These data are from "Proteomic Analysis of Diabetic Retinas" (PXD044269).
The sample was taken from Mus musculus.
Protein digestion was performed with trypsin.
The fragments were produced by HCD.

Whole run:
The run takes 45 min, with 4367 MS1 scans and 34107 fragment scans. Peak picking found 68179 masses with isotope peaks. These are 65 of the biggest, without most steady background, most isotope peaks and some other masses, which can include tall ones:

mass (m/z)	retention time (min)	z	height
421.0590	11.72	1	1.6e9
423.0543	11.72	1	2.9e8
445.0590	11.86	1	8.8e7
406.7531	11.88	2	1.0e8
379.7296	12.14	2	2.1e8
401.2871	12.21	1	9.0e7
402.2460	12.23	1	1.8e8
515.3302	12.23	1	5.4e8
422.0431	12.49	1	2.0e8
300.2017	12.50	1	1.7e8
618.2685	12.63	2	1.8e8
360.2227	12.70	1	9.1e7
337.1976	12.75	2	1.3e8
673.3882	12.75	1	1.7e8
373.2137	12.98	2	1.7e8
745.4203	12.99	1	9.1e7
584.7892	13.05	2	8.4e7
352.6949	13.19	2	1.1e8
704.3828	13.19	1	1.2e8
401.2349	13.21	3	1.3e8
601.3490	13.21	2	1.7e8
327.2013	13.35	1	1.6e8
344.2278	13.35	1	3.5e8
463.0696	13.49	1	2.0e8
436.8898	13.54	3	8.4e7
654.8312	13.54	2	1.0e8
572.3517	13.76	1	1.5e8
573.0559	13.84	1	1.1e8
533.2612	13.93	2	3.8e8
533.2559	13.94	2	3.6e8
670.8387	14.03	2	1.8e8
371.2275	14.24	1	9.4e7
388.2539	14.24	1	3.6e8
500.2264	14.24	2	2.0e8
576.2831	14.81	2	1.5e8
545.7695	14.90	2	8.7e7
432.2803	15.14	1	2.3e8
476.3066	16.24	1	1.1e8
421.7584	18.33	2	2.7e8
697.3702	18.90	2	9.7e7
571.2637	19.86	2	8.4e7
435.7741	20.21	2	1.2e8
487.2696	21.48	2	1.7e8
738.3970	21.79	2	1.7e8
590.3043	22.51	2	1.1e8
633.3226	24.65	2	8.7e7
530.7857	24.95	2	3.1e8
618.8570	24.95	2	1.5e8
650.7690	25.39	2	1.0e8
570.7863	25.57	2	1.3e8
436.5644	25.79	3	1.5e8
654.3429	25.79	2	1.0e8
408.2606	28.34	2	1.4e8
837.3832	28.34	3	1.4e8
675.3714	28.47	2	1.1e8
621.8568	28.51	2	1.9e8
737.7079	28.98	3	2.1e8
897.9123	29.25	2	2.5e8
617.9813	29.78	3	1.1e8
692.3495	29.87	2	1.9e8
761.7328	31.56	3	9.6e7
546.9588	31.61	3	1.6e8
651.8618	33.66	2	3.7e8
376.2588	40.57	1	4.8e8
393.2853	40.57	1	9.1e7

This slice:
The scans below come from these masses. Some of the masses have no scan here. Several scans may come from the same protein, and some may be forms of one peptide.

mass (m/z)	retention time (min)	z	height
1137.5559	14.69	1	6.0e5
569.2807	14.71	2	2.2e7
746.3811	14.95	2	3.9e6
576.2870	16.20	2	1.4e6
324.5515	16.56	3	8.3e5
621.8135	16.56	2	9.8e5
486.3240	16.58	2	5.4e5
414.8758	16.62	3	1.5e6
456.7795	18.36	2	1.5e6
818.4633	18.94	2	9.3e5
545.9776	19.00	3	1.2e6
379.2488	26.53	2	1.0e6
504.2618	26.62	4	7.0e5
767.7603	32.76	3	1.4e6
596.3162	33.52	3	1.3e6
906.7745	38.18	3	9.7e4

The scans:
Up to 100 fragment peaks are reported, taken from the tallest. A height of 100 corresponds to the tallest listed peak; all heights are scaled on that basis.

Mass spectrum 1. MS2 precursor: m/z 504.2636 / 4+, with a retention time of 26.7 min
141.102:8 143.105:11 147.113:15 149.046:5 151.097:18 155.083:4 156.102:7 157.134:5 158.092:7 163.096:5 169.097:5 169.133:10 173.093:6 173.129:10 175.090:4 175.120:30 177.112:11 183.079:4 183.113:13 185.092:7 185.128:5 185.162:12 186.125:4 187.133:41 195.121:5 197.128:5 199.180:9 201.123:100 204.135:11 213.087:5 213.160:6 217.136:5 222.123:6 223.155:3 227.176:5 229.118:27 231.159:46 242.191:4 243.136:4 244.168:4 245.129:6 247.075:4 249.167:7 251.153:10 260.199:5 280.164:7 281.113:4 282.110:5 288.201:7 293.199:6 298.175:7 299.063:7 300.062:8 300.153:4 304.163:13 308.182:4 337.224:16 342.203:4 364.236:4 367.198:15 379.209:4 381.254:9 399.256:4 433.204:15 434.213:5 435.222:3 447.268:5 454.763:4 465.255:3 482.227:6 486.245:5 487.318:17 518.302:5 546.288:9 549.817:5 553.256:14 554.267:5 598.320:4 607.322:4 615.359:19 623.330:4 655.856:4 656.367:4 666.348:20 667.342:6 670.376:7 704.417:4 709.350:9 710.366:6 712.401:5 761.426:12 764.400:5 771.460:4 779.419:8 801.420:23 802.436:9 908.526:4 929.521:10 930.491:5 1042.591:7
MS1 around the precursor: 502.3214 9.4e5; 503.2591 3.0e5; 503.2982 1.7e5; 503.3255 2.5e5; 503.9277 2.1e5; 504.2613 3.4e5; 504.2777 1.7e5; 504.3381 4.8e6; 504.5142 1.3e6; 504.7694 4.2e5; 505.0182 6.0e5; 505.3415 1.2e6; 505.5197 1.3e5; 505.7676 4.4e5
Peak identities:
175.120: y1
447.268: y4
518.302: y5
615.359: y6
308.182: y6^2
801.420: y8
929.521: y9
465.255: y9^2
1042.591: y10
670.376: y13^2
229.118: b2
607.322: b11^2
158.092: y1-NH3
598.320: y6-NH3
201.123: a2
280.164: internal PSI-H2O
298.175: internal PSI
Candidates:
1. DIEAMDPSILKGEPASGKR	confident, 99%
Protein: Vesicle-fusing ATPase (Nsf, P46460)

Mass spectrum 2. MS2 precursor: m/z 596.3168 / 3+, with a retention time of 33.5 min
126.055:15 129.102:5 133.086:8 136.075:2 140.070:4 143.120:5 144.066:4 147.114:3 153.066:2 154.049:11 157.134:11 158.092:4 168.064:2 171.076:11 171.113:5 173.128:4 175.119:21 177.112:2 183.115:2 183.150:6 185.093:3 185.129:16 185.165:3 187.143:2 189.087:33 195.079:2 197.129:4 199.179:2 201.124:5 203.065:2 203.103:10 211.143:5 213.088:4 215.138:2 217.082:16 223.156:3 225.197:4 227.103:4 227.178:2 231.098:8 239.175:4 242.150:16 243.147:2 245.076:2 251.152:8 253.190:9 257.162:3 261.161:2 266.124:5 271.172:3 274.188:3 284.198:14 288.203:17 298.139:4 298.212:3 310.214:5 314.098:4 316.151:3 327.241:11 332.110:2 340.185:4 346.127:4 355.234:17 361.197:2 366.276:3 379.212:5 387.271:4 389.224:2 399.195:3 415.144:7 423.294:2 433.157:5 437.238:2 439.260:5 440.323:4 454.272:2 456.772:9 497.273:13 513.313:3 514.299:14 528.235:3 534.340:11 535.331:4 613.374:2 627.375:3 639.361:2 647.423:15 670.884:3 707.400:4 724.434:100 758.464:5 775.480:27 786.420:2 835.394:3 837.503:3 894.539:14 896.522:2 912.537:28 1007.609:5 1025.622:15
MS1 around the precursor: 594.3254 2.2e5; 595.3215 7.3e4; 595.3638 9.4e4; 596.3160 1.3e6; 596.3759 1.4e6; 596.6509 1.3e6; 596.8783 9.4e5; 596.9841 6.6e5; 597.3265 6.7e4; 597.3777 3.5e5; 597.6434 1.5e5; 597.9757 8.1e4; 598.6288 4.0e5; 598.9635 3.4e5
Peak identities:
175.119: y1
274.188: y2
387.271: y3
534.340: y4
647.423: y5
775.480: y6
912.537: y7
456.772: y7^2
1025.622: y8
513.313: y8^2
613.374: y10^2
670.884: y11^2
217.082: b2
158.092: y1-NH3
257.162: y2-NH3
758.464: y6-NH3
189.087: a2
298.139: internal DSI-H2O
314.098: internal EDS-H2O
316.151: internal DSI
332.110: internal EDS
346.127: internal TED
433.157: internal TEDS
Candidates:
1. SETEDSILHQLFIVR	confident, 99%
Protein: DCC-interacting protein 13-alpha (Appl1, Q8K3H0)

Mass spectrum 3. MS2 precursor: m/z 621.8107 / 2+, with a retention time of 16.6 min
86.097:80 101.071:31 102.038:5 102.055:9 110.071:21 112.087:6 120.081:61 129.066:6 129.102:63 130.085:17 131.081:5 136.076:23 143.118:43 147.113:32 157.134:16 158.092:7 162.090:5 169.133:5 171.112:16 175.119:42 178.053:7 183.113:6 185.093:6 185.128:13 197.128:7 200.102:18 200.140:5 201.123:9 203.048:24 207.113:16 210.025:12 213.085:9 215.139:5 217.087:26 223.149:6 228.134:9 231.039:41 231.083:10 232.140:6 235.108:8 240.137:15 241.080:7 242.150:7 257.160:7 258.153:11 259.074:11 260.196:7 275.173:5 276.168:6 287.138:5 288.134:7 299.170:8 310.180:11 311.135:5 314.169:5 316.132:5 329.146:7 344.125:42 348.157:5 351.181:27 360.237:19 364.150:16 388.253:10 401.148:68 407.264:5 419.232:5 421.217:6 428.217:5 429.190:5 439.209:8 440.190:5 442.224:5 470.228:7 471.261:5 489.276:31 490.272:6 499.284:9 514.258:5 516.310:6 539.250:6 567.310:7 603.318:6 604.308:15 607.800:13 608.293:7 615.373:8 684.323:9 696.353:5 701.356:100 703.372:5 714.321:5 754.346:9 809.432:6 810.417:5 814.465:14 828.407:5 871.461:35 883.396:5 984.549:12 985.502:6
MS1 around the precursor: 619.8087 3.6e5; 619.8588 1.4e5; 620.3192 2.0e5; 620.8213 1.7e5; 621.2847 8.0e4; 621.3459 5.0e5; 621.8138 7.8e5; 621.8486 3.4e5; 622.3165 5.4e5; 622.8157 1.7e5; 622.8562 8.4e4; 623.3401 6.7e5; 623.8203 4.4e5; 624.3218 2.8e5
Peak identities:
175.119: y1
232.140: y2
360.237: y3
489.276: y4
604.308: y5
701.356: y6
351.181: y6^2
871.461: y8
984.549: y9
259.074: b2
754.346: b7
883.396: b8
158.092: y1-NH3
471.261: y4-H2O
684.323: y6-NH3
231.083: a2
86.097: imm(L/I)
102.055: imm(E)
112.087: imm(R-NH3)
Candidates:
1. M[Oxidation]E[Dehydrated]IGLPDEKGR	fairly confident, 90%
Protein: Vesicle-fusing ATPase (Nsf, P46460)

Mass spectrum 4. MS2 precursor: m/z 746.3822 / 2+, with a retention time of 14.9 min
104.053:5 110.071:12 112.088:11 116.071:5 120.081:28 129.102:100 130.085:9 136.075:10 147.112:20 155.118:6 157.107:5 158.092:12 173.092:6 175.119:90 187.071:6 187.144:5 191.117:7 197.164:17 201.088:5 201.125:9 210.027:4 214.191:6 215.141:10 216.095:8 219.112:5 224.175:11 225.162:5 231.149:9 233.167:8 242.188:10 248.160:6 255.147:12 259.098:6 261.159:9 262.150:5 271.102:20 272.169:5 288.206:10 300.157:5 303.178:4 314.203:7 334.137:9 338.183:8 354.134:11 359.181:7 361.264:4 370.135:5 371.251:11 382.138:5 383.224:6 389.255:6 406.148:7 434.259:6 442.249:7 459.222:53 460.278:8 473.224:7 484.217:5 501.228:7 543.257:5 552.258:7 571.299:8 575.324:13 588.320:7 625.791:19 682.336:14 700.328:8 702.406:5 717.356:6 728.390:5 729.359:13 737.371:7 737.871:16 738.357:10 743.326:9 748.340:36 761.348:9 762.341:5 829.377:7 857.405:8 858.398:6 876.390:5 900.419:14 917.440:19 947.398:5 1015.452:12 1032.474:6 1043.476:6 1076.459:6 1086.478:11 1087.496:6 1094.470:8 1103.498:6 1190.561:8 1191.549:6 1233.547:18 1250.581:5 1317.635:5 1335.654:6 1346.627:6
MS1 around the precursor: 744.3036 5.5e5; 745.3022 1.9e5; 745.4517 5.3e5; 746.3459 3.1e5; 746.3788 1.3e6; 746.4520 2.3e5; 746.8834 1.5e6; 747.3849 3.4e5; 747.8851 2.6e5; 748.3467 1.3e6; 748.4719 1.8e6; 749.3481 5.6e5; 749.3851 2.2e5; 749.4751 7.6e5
Peak identities:
175.119: y1
588.320: y4
717.356: y5
917.440: y7
459.222: y7^2
1032.474: y8
1103.498: y9
552.258: y9^2
1250.581: y10
625.791: y10^2
682.336: y11^2
242.188: b2
389.255: b3
575.324: b5
1317.635: b11
157.107: y1-H2O
158.092: y1-NH3
442.249: y3-NH3
571.299: y4-NH3
700.328: y5-NH3
829.377: y6-NH3
900.419: y7-NH3
1015.452: y8-NH3
1086.478: y9-NH3
543.257: y9-H2O^2
1233.547: y10-NH3
1346.627: y11-NH3
224.175: b2-H2O
225.162: b2-NH3
371.251: b3-H2O
214.191: a2
361.264: a3
737.371: parent-H2O^2
737.871: parent-NH3^2
173.092: internal AE-CO
187.071: internal AD
191.117: internal FA-CO
201.088: internal AE
219.112: internal FA
233.167: internal LF-CO
261.159: internal LF
334.137: internal FAD
112.088: imm(R-NH3)
120.081: imm(F)
Candidates:
1. KLFADAEEEQRR	confident, 99%
Protein: Vesicle-fusing ATPase (Nsf, P46460)

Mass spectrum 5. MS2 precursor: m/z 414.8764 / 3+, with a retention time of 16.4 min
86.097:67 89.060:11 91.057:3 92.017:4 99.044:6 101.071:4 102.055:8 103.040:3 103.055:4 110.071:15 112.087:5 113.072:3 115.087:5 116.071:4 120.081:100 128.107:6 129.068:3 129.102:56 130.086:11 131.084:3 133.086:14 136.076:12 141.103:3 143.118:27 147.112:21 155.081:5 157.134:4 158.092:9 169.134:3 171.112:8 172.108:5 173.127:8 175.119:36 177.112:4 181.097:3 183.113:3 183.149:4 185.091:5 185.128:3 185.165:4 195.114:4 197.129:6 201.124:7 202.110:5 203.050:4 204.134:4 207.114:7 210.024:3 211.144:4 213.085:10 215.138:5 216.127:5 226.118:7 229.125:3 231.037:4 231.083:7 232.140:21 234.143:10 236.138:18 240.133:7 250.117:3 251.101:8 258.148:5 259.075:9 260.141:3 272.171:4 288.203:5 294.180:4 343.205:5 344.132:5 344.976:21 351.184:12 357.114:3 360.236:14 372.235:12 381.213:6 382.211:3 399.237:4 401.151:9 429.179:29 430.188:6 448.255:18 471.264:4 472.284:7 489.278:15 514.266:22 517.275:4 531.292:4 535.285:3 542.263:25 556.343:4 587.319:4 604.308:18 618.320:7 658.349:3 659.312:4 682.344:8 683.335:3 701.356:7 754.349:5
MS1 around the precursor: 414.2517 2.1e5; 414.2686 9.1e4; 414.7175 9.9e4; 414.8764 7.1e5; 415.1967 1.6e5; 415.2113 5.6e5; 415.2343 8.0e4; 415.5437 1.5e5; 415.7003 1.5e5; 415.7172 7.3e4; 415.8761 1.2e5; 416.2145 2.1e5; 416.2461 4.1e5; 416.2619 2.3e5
The same neutral mass as scan 3, at another charge and at about the same time. Shared peaks include scan 3's b7, y1, y2, y3, y4, y5, y6 and y6^2.
Peak identities:
175.119: y1
232.140: y2
360.236: y3
489.278: y4
604.308: y5
701.356: y6
351.184: y6^2
259.075: b2
429.179: b4
542.263: b5
754.349: b7
158.092: y1-NH3
343.205: y3-NH3
172.108: y3-NH3^2
471.264: y4-H2O
236.138: y4-H2O^2
231.083: a2
514.266: a5
86.097: imm(L/I)
102.055: imm(E)
112.087: imm(R-NH3)
Candidates:
1. M[Oxidation]E[Dehydrated]IGLPDEKGR	fairly confident, 90%
Protein: Vesicle-fusing ATPase (Nsf, P46460)

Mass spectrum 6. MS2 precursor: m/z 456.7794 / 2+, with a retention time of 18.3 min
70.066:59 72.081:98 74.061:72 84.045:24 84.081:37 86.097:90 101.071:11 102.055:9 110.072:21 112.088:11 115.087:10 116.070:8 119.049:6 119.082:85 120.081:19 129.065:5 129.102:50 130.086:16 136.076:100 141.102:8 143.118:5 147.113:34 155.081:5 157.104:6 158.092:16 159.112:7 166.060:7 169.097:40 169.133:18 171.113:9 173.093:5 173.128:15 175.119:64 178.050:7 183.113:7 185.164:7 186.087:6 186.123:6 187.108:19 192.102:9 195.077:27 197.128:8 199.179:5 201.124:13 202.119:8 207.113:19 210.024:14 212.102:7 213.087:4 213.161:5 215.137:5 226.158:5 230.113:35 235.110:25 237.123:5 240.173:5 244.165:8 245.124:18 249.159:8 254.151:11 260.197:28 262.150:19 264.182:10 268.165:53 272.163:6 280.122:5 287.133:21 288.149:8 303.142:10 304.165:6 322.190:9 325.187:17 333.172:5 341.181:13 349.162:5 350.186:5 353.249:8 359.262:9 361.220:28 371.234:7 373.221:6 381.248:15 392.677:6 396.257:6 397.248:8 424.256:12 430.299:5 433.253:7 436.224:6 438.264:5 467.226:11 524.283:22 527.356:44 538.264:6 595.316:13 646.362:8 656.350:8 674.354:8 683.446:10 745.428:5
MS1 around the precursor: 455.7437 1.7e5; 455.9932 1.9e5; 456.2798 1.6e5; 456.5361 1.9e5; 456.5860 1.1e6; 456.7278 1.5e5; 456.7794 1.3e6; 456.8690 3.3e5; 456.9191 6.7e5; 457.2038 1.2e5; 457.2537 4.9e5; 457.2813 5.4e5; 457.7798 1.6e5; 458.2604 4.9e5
Peak identities:
147.113: y1
260.197: y2
359.262: y3
430.299: y4
527.356: y5
264.182: y5^2
683.446: y7
230.113: b2
287.133: b3
129.102: y1-H2O
130.086: y1-NH3
212.102: b2-H2O
213.087: b2-NH3
74.061: a1
202.119: a2
254.151: internal GVP
268.165: internal VPA
325.187: internal GVPA
381.248: internal PAVL
70.066: imm(P)
72.081: imm(V)
84.045: imm(Q-NH3)
84.081: imm(K-NH3)
86.097: imm(L/I)
101.071: imm(Q)
Candidates:
1. TQGVPAVLK	confident, 99%
Protein: Host cell factor 1 (Hcfc1, Q61191)
Probable second peptide in the scan: LYRPGSVAYVSR, 3+, precursor 456.59. Ions: y1 175.119, y2 262.150, y3 361.220, b3 433.253, y4 524.283, y5 595.316

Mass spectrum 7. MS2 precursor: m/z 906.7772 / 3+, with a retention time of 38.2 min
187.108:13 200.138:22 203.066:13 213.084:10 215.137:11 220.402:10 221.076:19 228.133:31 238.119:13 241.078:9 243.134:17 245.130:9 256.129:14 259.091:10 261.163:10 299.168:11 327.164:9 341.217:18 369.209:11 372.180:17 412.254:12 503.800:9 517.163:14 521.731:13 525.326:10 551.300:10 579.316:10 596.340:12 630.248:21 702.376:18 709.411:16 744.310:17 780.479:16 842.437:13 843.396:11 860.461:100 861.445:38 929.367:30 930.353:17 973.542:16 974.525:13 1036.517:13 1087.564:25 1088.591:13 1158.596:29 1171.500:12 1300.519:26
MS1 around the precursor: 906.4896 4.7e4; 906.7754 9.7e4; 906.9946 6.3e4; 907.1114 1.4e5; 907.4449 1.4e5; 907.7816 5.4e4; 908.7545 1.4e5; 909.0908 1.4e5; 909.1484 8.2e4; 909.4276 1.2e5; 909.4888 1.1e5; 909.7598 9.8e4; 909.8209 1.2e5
Peak identities:
702.376: y6
860.461: y8
973.542: y9
1087.564: y10
1158.596: y21^2
517.163: b5
630.248: b6
744.310: b7
929.367: b9
1171.500: b11
1300.519: b12
842.437: y8-H2O
1036.517: y19-NH3^2
299.168: internal GQL
412.254: internal LANI
Candidates:
1. M[Oxidation]GSE[Dehydrated]NLNGQLEEFLANIGTSVQNVR	doubtful, 20%
2. M[Oxidation]GS[Dehydrated]ENLNGQLEEFLANIGTSVQNVR	doubtful, 15%
Protein: DCC-interacting protein 13-alpha (Appl1, Q8K3H0), if the peptide is right

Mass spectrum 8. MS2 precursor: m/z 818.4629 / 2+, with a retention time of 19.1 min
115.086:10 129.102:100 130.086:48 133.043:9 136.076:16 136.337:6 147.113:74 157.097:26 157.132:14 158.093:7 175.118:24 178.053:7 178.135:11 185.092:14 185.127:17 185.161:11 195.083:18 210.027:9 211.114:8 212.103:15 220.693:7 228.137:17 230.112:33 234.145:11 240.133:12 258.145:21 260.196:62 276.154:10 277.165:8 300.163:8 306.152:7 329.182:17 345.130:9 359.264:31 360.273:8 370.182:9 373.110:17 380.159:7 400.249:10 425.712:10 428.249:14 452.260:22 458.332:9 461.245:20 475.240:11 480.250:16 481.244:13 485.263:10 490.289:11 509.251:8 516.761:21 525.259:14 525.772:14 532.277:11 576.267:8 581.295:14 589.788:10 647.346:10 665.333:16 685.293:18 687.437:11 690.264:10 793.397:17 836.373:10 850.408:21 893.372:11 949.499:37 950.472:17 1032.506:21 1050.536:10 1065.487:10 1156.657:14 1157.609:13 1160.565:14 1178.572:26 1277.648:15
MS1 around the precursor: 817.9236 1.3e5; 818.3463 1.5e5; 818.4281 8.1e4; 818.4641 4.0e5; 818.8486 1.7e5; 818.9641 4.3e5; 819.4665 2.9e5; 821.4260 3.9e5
Peak identities:
147.113: y1
260.196: y2
359.264: y3
458.332: y4
687.437: y6
1156.657: y11
185.127: b2
480.250: b5
665.333: b7
793.397: b8
850.408: b9
425.712: b9^2
949.499: b10
475.240: b10^2
1050.536: b11
525.772: b11^2
1178.572: b12
589.788: b12^2
1277.648: b13
129.102: y1-H2O
130.086: y1-NH3
1032.506: b11-H2O
516.761: b11-H2O^2
1160.565: b12-H2O
581.295: b12-NH3^2
157.132: a2
452.260: a5
157.097: internal GV
212.103: internal TQ-H2O
230.112: internal TQ
240.133: internal GVT-H2O
258.145: internal GVT
329.182: internal VTQ
428.249: internal VTQV
Candidates:
1. IATGHGQQGVTQVVLK	confident, 99%
Protein: Host cell factor 1 (Hcfc1, Q61191)

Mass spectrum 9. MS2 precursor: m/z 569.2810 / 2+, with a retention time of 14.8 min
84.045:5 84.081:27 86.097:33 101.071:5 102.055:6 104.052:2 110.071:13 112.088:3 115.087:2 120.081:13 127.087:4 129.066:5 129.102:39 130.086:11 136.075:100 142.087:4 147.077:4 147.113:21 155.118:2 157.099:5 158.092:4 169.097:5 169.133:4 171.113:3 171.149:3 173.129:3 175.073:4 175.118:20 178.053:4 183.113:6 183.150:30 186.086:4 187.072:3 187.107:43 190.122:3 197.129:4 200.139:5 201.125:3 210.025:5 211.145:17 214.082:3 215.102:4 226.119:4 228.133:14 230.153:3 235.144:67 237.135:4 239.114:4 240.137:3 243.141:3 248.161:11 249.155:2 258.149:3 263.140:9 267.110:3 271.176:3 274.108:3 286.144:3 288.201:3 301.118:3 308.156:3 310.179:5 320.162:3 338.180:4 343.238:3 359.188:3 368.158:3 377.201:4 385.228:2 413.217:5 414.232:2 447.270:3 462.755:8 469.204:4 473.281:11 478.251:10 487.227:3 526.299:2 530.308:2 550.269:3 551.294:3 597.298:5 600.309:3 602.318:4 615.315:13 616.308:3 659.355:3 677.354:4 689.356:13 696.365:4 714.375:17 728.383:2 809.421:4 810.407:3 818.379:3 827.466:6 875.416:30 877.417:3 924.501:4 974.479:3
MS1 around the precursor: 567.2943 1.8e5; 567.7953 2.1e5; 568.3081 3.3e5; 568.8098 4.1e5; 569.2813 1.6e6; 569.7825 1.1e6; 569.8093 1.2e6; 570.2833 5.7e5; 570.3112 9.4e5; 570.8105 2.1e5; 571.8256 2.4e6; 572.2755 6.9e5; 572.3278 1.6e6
Peak identities:
175.118: y1
288.201: y2
473.281: y4
602.318: y5
689.356: y6
875.416: y8
974.479: y9
263.140: b2
320.162: b3
158.092: y1-NH3
271.176: y2-NH3
235.144: a2
84.045: imm(E-H2O)
86.097: imm(L/I)
102.055: imm(E)
112.088: imm(R-NH3)
136.075: imm(Y)
Candidates:
1. YVGESEANIR	confident, 99%
Protein: Vesicle-fusing ATPase (Nsf, P46460)

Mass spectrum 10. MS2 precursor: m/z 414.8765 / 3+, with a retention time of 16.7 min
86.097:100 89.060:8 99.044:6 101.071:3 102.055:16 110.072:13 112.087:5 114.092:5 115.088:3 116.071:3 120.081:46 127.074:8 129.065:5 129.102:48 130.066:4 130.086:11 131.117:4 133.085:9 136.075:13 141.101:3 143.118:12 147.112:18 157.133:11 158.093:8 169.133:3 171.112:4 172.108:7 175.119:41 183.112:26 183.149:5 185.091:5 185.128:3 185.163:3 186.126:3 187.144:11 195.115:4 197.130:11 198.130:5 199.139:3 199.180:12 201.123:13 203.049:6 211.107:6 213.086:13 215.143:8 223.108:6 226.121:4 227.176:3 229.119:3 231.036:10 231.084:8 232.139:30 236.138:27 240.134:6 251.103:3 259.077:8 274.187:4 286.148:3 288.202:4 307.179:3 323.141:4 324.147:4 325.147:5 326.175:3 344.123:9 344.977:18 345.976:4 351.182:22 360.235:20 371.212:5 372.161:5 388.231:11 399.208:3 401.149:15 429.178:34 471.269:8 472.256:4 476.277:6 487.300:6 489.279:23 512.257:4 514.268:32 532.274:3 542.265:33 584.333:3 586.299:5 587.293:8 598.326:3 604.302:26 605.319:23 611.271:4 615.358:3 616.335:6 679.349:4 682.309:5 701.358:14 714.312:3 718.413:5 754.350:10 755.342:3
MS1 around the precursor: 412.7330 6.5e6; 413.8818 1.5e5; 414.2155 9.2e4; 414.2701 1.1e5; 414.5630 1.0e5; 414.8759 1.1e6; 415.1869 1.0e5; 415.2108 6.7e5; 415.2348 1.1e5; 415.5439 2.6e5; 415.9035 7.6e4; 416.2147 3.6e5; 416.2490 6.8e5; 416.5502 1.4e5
The same precursor as scan 5 and at about the same time. Recurring here: that scan's b7, y1, y2, y3, y4, y5, y6 and y6^2.
Peak identities:
175.119: y1
232.139: y2
360.235: y3
489.279: y4
604.302: y5
701.358: y6
351.182: y6^2
259.077: b2
372.161: b3
429.178: b4
542.265: b5
754.350: b7
158.093: y1-NH3
172.108: y3-NH3^2
471.269: y4-H2O
472.256: y4-NH3
236.138: y4-H2O^2
586.299: y5-H2O
399.208: y7-NH3^2
231.084: a2
514.268: a5
143.118: internal IG-CO
171.112: internal IG
185.091: internal PD-CO
186.126: internal KG
213.086: internal PD
86.097: imm(L/I)
102.055: imm(E)
112.087: imm(R-NH3)
Candidates:
1. M[Oxidation]E[Dehydrated]IGLPDEKGR	fairly confident, 90%
Protein: Vesicle-fusing ATPase (Nsf, P46460)

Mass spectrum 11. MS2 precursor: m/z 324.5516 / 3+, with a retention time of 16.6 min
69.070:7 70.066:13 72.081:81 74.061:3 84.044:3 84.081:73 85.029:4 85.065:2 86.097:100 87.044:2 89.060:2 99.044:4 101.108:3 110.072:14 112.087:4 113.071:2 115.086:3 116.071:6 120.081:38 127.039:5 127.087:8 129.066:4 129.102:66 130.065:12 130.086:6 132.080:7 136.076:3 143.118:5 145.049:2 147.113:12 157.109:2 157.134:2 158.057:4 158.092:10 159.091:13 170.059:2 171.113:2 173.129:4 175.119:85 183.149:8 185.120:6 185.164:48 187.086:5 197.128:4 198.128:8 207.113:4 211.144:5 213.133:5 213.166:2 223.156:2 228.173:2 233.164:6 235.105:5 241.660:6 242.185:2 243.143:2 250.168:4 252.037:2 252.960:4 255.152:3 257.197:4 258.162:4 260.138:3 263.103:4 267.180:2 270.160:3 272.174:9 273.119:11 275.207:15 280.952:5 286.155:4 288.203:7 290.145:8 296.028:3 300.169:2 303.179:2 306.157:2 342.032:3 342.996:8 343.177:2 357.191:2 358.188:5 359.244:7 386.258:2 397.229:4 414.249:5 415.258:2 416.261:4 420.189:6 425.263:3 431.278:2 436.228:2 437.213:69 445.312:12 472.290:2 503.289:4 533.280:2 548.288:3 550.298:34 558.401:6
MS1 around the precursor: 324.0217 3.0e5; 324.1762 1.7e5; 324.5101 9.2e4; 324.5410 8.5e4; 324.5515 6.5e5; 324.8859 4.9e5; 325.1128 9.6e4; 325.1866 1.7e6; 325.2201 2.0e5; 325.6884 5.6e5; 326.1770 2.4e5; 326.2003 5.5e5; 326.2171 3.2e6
Peak identities:
147.113: y1
74.061: y1^2
275.207: y2
445.312: y4
223.156: y4^2
558.401: y5
228.173: b2
414.249: b3
129.102: y1-H2O
130.086: y1-NH3
257.197: y2-H2O
211.144: b2-NH3
397.229: b3-NH3
101.108: a1
386.258: a3
357.191: internal WIG
72.081: imm(V)
84.081: imm(K-NH3)
86.097: imm(L/I)
159.091: imm(W)
Candidates:
1. KVWIGIKK	fairly confident, 95%
Protein: Vesicle-fusing ATPase (Nsf, P46460)

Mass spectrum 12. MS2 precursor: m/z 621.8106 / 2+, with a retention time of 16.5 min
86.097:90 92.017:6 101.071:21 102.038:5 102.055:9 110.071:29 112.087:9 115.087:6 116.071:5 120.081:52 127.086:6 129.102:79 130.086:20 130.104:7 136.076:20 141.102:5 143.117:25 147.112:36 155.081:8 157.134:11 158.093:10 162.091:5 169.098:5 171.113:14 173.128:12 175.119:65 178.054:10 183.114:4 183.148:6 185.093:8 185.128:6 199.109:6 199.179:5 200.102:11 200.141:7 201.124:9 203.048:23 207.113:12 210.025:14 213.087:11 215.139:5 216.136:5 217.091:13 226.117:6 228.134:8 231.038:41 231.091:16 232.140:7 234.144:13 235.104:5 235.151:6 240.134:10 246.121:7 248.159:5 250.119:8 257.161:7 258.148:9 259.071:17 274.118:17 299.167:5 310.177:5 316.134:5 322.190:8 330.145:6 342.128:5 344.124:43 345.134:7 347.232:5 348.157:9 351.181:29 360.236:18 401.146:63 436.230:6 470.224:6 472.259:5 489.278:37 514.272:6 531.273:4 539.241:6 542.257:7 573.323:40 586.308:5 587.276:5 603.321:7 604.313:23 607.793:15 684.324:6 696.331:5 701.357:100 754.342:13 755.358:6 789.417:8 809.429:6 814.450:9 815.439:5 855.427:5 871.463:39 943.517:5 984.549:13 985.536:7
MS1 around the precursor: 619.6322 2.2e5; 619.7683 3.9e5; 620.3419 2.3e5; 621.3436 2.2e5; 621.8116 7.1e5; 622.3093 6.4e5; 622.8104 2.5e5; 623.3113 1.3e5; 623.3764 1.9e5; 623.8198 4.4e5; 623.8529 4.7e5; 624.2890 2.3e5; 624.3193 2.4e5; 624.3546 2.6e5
The same precursor as scan 3 and at about the same time. Shared peaks include scan 3's y2, y3, y4, y5, y6, y6^2, y8 and y9.
Peak identities:
175.119: y1
232.140: y2
360.236: y3
489.278: y4
604.313: y5
701.357: y6
351.181: y6^2
814.450: y7
871.463: y8
436.230: y8^2
984.549: y9
259.071: b2
542.257: b5
754.342: b7
158.093: y1-NH3
472.259: y4-NH3
587.276: y5-NH3
684.324: y6-NH3
514.272: a5
342.128: internal PDE
470.224: internal PDEK
86.097: imm(L/I)
102.055: imm(E)
112.087: imm(R-NH3)
Candidates:
1. M[Oxidation]E[Dehydrated]IGLPDEKGR	fairly confident, 90%
Protein: Vesicle-fusing ATPase (Nsf, P46460)

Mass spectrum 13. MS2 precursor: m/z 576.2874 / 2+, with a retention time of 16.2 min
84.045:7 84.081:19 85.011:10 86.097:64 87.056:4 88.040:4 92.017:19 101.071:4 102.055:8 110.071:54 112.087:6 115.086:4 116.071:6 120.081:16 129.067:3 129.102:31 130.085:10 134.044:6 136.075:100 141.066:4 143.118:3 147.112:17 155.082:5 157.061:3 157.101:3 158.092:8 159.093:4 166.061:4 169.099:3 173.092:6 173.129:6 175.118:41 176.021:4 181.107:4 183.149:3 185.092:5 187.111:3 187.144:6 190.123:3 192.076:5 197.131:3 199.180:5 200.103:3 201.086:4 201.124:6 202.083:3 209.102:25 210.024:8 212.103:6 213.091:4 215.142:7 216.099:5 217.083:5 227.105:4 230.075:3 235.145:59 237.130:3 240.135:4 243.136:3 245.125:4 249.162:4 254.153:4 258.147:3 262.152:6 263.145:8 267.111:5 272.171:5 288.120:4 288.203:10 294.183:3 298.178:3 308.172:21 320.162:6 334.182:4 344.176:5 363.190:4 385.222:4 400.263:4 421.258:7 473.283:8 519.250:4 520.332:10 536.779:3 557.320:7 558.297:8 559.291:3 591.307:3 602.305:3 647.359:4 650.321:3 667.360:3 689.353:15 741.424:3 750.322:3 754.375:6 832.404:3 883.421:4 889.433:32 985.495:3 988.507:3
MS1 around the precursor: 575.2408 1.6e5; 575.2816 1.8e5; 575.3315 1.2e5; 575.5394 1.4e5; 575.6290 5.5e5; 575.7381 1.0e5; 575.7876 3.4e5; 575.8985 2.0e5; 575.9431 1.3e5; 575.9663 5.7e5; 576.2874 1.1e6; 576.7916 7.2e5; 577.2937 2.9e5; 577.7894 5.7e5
Against scan 9, the neutral mass is about 14.01 Da heavier. The peaks in common include that scan's b3, y1, y2, y4 and y6. Shifted by that mass: scan 9's y8 to 889.433, y9 to 988.507.
Peak identities:
175.118: y1
288.203: y2
473.283: y4
689.353: y6
832.404: y7
889.433: y8
988.507: y9
320.162: b3
750.322: b7
158.092: y1-NH3
385.222: y3-NH3
245.125: b2-H2O
235.145: a2
288.120: internal GE[Methyl]S
84.045: imm(E-H2O)
86.097: imm(L/I)
87.056: imm(N)
102.055: imm(E)
112.087: imm(R-NH3)
136.075: imm(Y)
Candidates:
1. YVGE[Methyl]SEANIR	fairly confident, 90%
Protein: Vesicle-fusing ATPase (Nsf, P46460)

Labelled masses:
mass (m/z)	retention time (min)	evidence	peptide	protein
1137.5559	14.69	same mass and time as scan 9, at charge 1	YVGESEANIR	Nsf
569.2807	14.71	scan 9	YVGESEANIR	Nsf
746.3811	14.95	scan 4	KLFADAEEEQRR	Nsf
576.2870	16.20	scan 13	YVGE[Methyl]SEANIR	Nsf
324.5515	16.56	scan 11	KVWIGIKK	Nsf
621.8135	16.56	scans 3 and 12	M[Oxidation]E[Dehydrated]IGLPDEKGR	Nsf
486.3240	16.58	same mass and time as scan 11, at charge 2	KVWIGIKK	Nsf
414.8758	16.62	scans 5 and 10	M[Oxidation]E[Dehydrated]IGLPDEKGR	Nsf
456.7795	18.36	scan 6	TQGVPAVLK	Hcfc1
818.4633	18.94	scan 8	IATGHGQQGVTQVVLK	Hcfc1
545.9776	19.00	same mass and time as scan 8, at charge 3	IATGHGQQGVTQVVLK	Hcfc1
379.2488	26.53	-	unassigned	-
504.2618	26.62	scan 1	DIEAMDPSILKGEPASGKR	Nsf
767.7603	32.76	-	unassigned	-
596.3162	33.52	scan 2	SETEDSILHQLFIVR	Appl1
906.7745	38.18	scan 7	M[Oxidation]GSE[Dehydrated]NLNGQLEEFLANIGTSVQNVR (only a guess)	Appl1, if the peptide is right

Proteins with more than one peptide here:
- Scans 1, 3, 4, 5, 9, 10, 11, 12 and 13: 5 peptides of Vesicle-fusing ATPase (Nsf, P46460). These scans cover residues 151-169, 294-315, 393-403 and 702-709 of its 744 residues.
- Scans 6 and 8: 2 peptides of Host cell factor 1 (Hcfc1, Q61191). These scans cover residues 480-488 and 821-836 of its 2045 residues.